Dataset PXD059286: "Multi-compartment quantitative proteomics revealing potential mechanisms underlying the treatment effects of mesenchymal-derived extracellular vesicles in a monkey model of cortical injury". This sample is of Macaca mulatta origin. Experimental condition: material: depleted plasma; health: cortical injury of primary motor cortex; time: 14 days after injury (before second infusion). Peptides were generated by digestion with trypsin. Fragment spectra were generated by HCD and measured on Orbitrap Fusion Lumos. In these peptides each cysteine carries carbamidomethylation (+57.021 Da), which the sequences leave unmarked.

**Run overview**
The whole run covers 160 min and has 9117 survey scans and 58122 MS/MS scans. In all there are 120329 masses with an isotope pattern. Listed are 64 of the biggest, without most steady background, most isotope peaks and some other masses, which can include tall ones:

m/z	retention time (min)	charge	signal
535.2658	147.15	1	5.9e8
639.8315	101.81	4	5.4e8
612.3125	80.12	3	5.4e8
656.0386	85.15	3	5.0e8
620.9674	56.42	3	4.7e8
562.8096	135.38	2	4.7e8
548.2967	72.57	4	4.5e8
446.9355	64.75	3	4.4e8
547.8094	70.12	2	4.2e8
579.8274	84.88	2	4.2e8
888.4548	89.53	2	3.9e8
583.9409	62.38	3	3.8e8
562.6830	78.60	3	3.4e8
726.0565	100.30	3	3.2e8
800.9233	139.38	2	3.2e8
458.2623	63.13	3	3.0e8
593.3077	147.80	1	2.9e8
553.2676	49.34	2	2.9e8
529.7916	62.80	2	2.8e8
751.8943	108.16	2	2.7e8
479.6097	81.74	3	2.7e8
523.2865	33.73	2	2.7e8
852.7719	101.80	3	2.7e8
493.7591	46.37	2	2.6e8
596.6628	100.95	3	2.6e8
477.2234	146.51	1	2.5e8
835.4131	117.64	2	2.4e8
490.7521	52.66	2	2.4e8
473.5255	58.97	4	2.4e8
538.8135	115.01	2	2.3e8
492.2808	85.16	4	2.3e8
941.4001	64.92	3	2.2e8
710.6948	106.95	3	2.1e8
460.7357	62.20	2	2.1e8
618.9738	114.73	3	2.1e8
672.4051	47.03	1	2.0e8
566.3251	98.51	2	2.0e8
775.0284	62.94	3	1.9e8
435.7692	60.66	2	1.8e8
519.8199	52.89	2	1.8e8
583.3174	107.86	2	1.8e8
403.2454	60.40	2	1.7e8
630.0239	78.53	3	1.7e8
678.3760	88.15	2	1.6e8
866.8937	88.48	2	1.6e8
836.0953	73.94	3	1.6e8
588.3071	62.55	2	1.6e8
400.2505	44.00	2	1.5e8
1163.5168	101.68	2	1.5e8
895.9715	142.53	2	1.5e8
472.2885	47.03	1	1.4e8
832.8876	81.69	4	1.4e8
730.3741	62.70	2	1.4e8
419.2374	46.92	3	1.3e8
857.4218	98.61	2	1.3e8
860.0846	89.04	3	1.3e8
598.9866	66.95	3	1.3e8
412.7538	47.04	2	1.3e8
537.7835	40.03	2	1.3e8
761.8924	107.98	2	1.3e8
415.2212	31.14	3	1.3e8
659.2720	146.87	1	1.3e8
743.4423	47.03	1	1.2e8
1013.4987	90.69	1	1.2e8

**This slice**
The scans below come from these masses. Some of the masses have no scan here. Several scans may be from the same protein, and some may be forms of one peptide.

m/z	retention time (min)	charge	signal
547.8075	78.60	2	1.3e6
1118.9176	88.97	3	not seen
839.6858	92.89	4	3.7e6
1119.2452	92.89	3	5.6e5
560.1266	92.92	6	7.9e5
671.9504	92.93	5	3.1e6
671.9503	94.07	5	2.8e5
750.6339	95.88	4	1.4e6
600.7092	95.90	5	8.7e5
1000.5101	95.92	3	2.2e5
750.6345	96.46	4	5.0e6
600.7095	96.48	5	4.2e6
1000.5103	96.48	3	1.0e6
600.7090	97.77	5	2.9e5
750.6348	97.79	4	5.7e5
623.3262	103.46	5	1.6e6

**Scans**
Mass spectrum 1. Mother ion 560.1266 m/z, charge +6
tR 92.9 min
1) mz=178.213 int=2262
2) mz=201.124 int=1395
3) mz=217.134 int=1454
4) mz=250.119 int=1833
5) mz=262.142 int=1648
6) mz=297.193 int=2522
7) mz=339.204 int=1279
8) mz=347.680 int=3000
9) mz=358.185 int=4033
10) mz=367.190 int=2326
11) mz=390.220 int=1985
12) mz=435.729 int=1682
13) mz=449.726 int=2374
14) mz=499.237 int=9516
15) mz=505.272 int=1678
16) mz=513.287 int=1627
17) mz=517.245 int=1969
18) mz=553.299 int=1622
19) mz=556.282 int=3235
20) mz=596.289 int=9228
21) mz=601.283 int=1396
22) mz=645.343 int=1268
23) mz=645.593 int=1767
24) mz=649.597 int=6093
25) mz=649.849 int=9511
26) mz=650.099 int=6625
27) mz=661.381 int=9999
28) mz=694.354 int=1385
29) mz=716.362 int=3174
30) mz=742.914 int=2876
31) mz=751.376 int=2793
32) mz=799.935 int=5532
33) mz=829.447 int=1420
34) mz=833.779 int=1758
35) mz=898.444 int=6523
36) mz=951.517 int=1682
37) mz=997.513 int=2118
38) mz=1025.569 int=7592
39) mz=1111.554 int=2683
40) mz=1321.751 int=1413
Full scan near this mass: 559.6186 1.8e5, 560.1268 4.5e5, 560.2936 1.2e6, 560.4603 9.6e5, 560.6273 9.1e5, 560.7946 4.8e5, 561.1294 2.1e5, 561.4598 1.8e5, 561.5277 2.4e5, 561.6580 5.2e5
Peaks accounted for: y2 +DK (262.142); y4 +YK (553.299); y5 +Y (716.362); y6 +L (829.447); y8 +PV (1025.569); y8(2+) (513.287); y11 +PAK (1321.751); y11(2+) (661.381); y12(2+) +Y (742.914); y13(2+) +N (799.935); y16(2+) +GFV (951.517); b4 (517.245); b3-H2O (339.204); b4-H2O (499.237); b4-H2O(2+) (250.119); b5-H2O (596.289); a2 (201.124); int. PAK (297.193); int. PLRPDN[Deamidated] (694.354)
Peptide: EVKCPFPLRPDN[Deamidated]GFVNYPAKPVLYYKDK
Assignment confidence: fair
Close rivals: EVKCPFPLR[Deamidated]PDNGFVNYPAKPVLYYKDK [speculative]
From: Beta-2-glycoprotein 1 (EGK_08894, G7NJA8), if the peptide is right

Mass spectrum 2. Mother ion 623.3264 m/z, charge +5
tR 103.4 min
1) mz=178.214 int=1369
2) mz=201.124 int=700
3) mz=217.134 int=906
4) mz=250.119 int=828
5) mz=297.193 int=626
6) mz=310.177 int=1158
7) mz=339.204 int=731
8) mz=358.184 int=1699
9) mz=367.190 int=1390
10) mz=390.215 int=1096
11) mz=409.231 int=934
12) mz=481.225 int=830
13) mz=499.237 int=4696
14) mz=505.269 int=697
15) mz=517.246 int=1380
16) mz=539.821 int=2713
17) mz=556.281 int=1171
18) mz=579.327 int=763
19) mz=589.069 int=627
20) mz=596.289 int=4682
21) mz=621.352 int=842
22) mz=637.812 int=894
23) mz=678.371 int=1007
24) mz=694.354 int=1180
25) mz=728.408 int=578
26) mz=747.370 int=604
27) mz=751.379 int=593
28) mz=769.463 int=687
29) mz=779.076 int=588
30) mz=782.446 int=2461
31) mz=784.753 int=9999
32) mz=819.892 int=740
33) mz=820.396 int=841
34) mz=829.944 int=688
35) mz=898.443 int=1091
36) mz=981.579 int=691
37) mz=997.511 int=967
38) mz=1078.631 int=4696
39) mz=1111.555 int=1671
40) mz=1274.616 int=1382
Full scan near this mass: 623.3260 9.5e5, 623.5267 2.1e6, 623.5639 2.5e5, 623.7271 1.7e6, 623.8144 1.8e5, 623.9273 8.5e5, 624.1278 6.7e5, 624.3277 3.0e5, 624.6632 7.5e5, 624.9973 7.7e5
Peaks accounted for: y2 +YK (310.177); y6 (782.446); y8 +AK (981.579); y9 +P (1078.631); y9(2+) (539.821); y10(2+) +Y (621.352); y11(2+) +N (678.371); y20(3+) (784.753); b4 (517.246); b3-H2O (339.204); b4-H2O (499.237); b4-H2O(2+) (250.119); b5-H2O (596.289); b13-H2O(2+) (747.370); a2 (201.124); int. PAK (297.193); int. PLRPD (579.327); int. PLRPDN[Deamidated] (694.354)
Peptide: EVKCPFPLRPDN[Deamidated]GFVNYPAKPVLYYK
Assignment confidence: fair
From: Beta-2-glycoprotein 1 (EGK_08894, G7NJA8), if the peptide is right

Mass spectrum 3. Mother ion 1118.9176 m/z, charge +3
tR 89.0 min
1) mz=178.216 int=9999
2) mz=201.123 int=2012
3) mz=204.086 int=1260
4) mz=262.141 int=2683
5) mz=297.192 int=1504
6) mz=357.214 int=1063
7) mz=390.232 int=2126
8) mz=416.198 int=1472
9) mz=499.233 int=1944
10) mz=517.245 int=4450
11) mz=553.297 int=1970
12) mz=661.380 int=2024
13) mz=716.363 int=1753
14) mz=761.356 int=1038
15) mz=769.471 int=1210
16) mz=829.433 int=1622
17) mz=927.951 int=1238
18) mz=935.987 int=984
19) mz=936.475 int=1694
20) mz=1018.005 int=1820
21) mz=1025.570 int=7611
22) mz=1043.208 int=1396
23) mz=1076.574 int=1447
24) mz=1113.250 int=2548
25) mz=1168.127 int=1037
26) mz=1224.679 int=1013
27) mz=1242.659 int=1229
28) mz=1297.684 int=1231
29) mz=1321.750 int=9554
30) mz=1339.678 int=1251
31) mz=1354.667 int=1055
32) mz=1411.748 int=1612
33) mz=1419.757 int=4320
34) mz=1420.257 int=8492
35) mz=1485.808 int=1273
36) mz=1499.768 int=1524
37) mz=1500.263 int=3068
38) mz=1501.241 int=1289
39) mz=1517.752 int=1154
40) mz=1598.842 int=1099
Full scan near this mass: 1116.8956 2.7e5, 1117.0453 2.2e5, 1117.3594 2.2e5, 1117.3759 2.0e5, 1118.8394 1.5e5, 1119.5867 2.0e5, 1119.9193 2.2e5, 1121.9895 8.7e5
Peaks accounted for: y2 +DK (262.141); y3 +K (390.232); y4 +Y (553.297); y5 +Y (716.363); y6 +L (829.433); y8 +PV (1025.570); y11 +PAK (1321.750); y11(2+) (661.380); y13 +NY (1598.842); y22(2+) (1297.684); y24(2+) +PF (1419.757); y25(2+) +C (1499.768); b3 +EVK (357.214); b4 +C (517.245); b6 +PF (761.356); b10 (1224.679); b11 +D (1339.678); b4-H2O (499.233); a2 (201.123); precursor-NH3(3+) (1113.250); int. PAK (297.192); y24(2+) isotope (1420.257); y25(2+) isotope (1500.263)
Peptide: EVKCPFPLRPDNGFVNYPAKPVLYYKDK
Assignment confidence: good
From: Beta-2-glycoprotein 1 (EGK_08894, G7NJA8)

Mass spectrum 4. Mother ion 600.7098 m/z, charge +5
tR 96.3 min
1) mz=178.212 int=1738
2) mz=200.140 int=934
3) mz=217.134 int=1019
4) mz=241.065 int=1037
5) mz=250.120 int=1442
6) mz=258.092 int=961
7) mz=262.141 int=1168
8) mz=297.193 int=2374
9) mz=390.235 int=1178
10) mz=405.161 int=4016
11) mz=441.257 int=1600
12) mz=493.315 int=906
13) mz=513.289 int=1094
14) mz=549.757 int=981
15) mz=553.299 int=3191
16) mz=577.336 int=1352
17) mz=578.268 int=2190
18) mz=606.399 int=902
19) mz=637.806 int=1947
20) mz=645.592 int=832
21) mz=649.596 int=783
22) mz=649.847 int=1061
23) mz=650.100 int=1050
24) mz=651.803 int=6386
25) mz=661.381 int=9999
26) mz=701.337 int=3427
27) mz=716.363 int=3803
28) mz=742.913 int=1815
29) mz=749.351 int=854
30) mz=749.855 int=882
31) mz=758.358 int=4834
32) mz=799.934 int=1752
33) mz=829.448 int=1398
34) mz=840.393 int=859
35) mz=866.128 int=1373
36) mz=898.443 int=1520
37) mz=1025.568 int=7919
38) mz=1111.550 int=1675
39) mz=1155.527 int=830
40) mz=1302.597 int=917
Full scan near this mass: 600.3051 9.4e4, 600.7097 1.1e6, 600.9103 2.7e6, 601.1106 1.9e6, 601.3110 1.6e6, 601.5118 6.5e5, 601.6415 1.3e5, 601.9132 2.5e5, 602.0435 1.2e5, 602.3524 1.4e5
Compared with scan 3, the neutral mass is about 355.22 Da lighter. The peaks in common include scan 3's y2, y3, y4, y5, y6, y8 and y11(2+).
Peaks accounted for: y2 +DK (262.141); y3 +K (390.235); y4 +Y (553.299); y5 +Y (716.363); y6 +L (829.448); y8 +PV (1025.568); y8(2+) (513.289); y9(2+) +K (577.336); y11(2+) +PA (661.381); y11(3+) (441.257); y12(2+) +Y (742.913); y13(2+) +N (799.934); b2 +CP (258.092); b3 +F (405.161); b9(2+) (549.757); b10 +G (1155.527); b10(2+) (578.268); b11 +F (1302.597); b11(2+) (651.803); b12(2+) +V (701.337); b13(2+) +N (758.358); b13-H2O(2+) (749.351); int. AK (200.140); int. PAK (297.193); int. PAKPV (493.315); int. PAKPVL (606.399); b13-H2O(2+) isotope (749.855)
Peptide: CPFPLRPDN[Deamidated]GFVNYPAKPVLYYKDK
Assignment confidence: good
From: Beta-2-glycoprotein 1 (EGK_08894, G7NJA8)

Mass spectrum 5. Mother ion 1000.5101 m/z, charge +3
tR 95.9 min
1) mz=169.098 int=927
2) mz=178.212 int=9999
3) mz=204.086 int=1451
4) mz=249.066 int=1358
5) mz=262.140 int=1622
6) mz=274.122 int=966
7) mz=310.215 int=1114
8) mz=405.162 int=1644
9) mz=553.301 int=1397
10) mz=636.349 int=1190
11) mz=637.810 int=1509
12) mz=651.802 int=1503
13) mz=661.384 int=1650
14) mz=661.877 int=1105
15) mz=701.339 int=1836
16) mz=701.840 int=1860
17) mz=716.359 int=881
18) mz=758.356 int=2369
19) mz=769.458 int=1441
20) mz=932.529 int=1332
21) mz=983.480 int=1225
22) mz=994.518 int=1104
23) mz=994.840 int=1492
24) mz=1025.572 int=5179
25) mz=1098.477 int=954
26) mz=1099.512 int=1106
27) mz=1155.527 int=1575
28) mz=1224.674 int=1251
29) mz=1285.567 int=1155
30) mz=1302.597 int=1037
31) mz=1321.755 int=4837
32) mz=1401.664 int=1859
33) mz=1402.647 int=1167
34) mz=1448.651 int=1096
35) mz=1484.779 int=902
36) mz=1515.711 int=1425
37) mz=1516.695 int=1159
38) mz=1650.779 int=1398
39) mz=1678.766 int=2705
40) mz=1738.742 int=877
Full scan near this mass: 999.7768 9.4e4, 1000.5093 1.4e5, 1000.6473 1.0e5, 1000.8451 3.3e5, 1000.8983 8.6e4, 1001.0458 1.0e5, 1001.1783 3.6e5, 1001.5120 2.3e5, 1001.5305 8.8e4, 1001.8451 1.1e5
The same neutral mass as scan 4, at another charge and at about the same time. The peaks in common include that scan's b11(2+), b12(2+), b13(2+), y2, y4, y5, y8 and y11(2+).
Peaks accounted for: y2 +DK (262.140); y4 +YK (553.301); y5 +Y (716.359); y8 +PVL (1025.572); y11 +PAK (1321.755); y11(2+) (661.384); b3 +CPF (405.162); b8 (983.480); b10 +N[Deamidated]G (1155.527); b11 +F (1302.597); b11(2+) (651.802); b12 +V (1401.664); b12(2+) (701.339); b13 +N (1515.711); b13(2+) (758.356); b14 +Y (1678.766); b11-NH3 (1285.567); a14 (1650.779); precursor-H2O(3+) (994.518); precursor-NH3(3+) (994.840); int. PA (169.098); int. PVL (310.215); b12(2+) isotope (701.840)
Peptide: CPFPLRPDN[Deamidated]GFVNYPAKPVLYYKDK
Assignment confidence: good
From: Beta-2-glycoprotein 1 (EGK_08894, G7NJA8)

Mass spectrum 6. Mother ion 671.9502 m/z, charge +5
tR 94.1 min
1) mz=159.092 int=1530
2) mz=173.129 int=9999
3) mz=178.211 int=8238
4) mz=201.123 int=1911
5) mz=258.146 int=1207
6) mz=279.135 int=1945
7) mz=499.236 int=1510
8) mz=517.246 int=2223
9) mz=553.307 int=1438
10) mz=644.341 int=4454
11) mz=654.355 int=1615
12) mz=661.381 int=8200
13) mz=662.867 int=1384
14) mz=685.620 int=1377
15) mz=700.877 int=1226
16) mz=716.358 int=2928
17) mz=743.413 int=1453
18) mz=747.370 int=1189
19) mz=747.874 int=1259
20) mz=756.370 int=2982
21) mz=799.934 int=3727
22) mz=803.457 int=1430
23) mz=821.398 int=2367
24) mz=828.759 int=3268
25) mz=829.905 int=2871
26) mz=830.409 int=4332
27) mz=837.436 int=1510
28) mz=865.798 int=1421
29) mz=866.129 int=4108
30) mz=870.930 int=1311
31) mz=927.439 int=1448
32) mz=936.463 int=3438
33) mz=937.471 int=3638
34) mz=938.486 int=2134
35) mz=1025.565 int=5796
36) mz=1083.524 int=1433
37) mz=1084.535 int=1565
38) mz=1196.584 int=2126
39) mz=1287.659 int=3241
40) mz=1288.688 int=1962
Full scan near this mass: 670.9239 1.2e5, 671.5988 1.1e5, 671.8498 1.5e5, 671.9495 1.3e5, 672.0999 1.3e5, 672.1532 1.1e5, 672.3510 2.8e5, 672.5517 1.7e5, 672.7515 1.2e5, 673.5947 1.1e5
Relative to scan 3, this peptide measures about 0.98 Da heavier. The peaks in common include scan 3's b4, y5, y8 and y11(2+).
Peaks accounted for: y5 (716.358); y8 +PVL (1025.565); y11(2+) +PAK (661.381); y13(2+) +NY (799.934); y22(3+) (865.798); b4 (517.246); b13(2+) (756.370); b14(2+) +F (829.905); b16(2+) +VN (936.463); b4-H2O (499.236); b13-H2O(2+) (747.370); b14-NH3(2+) (821.398); b15-NH3(2+) (870.930); a2 (201.123); b13-H2O(2+) isotope (747.874); b14(2+) isotope (830.409); y22(3+) isotope (866.129)
Peptide: EVKCPFPLRPDN[Deamidated]GFVNYPAKPVLYYKDK
Assignment confidence: fair
From: Beta-2-glycoprotein 1 (EGK_08894, G7NJA8), if the peptide is right

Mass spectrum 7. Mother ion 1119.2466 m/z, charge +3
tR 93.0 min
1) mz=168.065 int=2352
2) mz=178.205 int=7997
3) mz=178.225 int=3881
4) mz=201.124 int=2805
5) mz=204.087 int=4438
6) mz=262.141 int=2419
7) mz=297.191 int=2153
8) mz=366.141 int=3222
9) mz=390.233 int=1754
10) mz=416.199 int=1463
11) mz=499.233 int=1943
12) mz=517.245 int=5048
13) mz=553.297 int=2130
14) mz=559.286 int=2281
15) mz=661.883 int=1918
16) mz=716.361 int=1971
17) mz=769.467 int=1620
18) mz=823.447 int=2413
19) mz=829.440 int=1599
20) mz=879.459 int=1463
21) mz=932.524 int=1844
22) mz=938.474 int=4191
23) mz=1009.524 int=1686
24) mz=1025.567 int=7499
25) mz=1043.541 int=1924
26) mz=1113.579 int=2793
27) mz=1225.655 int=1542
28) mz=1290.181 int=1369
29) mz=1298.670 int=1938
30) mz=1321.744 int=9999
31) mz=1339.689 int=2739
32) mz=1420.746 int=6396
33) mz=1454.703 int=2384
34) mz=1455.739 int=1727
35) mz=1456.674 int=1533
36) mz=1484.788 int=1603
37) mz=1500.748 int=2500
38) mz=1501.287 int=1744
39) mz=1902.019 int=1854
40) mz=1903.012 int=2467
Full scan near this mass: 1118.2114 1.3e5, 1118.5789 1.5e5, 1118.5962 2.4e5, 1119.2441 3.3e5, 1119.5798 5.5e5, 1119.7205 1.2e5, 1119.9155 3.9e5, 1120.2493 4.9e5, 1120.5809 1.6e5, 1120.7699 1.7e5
Relative to scan 3, the neutral mass is about 0.99 Da heavier. The peaks in common include scan 3's b11, y2, y3, y4, y5, y6, y8 and y11.
Peaks accounted for: y2 +DK (262.141); y3 +K (390.233); y4 +Y (553.297); y5 +Y (716.361); y6 +L (829.440); y8 +PV (1025.567); y11 +PAK (1321.744); y12 +Y (1484.788); y16 (1902.019); b4 (517.245); b11 (1339.689); b12 +N[Deamidated] (1454.703); b4-H2O (499.233); a2 (201.124); precursor-NH3(3+) (1113.579); int. PAK (297.191); y16 isotope (1903.012)
Peptide: EVKCPFPLRPDN[Deamidated]GFVNYPAKPVLYYKDK
Assignment confidence: good
From: Beta-2-glycoprotein 1 (EGK_08894, G7NJA8)

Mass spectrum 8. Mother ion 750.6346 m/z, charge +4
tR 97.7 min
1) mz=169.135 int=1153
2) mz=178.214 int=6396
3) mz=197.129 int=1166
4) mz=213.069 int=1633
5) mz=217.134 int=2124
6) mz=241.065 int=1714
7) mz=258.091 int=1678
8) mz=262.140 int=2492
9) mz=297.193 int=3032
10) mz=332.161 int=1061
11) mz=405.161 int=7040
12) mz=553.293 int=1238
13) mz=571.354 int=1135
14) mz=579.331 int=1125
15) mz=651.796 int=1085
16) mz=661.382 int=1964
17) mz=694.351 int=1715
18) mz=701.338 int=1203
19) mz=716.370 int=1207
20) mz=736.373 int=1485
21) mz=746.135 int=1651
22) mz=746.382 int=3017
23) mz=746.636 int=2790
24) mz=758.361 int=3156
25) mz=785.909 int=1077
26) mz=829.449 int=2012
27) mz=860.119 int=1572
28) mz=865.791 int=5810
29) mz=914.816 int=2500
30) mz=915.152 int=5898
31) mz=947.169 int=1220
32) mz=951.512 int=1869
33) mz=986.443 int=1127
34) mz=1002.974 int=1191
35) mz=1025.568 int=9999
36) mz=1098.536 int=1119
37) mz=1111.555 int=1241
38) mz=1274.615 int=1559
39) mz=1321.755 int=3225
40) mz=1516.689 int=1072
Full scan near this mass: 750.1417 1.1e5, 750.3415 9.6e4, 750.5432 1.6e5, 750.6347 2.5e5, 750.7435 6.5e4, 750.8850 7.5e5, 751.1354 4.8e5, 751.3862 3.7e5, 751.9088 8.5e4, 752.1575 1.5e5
Same neutral mass as scan 5, in a different charge state, but 2 min later. The peaks in common include scan 5's b11(2+), b12(2+), b13(2+), y2, y5, y8, y11 and y11(2+).
Peaks accounted for: y2 +DK (262.140); y5 +YYK (716.370); y6 +L (829.449); y8 +PV (1025.568); y11 +PAK (1321.755); y11(2+) (661.382); y16(2+) (951.512); y22(3+) (865.791); y23(3+) +F (914.816); y24(3+) +P (947.169); b2 +CP (258.091); b3 +F (405.161); b11(2+) (651.796); b12(2+) +V (701.338); b13(2+) +N (758.361); precursor-H2O(4+) (746.135); precursor-NH3(4+) (746.382); int. PV-CO (169.135); int. PV (197.129); int. PAK (297.193); int. YPA (332.161); int. PLRPD (579.331); int. PLRPDN[Deamidated] (694.351); precursor-NH3(4+) isotope (746.636); y23(3+) isotope (915.152)
Peptide: CPFPLRPDN[Deamidated]GFVNYPAKPVLYYKDK
Assignment confidence: good
From: Beta-2-glycoprotein 1 (EGK_08894, G7NJA8)

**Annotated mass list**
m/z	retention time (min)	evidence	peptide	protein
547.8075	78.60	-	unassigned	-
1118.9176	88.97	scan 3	EVKCPFPLRPDNGFVNYPAKPVLYYKDK	Beta-2-glycoprotein 1 (G7NJA8)
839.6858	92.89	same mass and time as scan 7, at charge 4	EVKCPFPLRPDN[Deamidated]GFVNYPAKPVLYYKDK	Beta-2-glycoprotein 1 (G7NJA8)
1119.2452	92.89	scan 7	EVKCPFPLRPDN[Deamidated]GFVNYPAKPVLYYKDK	Beta-2-glycoprotein 1 (G7NJA8)
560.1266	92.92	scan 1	EVKCPFPLRPDN[Deamidated]GFVNYPAKPVLYYKDK (uncertain)	Beta-2-glycoprotein 1 (G7NJA8), if the peptide is right
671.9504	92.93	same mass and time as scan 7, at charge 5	EVKCPFPLRPDN[Deamidated]GFVNYPAKPVLYYKDK	Beta-2-glycoprotein 1 (G7NJA8)
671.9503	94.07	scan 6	EVKCPFPLRPDN[Deamidated]GFVNYPAKPVLYYKDK (uncertain)	Beta-2-glycoprotein 1 (G7NJA8), if the peptide is right
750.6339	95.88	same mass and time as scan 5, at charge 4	CPFPLRPDN[Deamidated]GFVNYPAKPVLYYKDK	Beta-2-glycoprotein 1 (G7NJA8)
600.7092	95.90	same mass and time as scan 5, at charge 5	CPFPLRPDN[Deamidated]GFVNYPAKPVLYYKDK	Beta-2-glycoprotein 1 (G7NJA8)
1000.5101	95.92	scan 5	CPFPLRPDN[Deamidated]GFVNYPAKPVLYYKDK	Beta-2-glycoprotein 1 (G7NJA8)
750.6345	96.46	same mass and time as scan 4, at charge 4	CPFPLRPDN[Deamidated]GFVNYPAKPVLYYKDK	Beta-2-glycoprotein 1 (G7NJA8)
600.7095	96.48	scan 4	CPFPLRPDN[Deamidated]GFVNYPAKPVLYYKDK	Beta-2-glycoprotein 1 (G7NJA8)
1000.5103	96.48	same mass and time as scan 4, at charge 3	CPFPLRPDN[Deamidated]GFVNYPAKPVLYYKDK	Beta-2-glycoprotein 1 (G7NJA8)
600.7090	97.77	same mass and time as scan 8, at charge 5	CPFPLRPDN[Deamidated]GFVNYPAKPVLYYKDK	Beta-2-glycoprotein 1 (G7NJA8)
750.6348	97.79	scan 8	CPFPLRPDN[Deamidated]GFVNYPAKPVLYYKDK	Beta-2-glycoprotein 1 (G7NJA8)
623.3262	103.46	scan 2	EVKCPFPLRPDN[Deamidated]GFVNYPAKPVLYYK (uncertain)	Beta-2-glycoprotein 1 (G7NJA8), if the peptide is right

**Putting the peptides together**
- Scans 3, 4, 5, 7 and 8: 2 peptides of Beta-2-glycoprotein 1 (EGK_08894, G7NJA8). These scans cover residues 202-229 of its 345 residues. Scans 1, 2 and 6 may belong here too.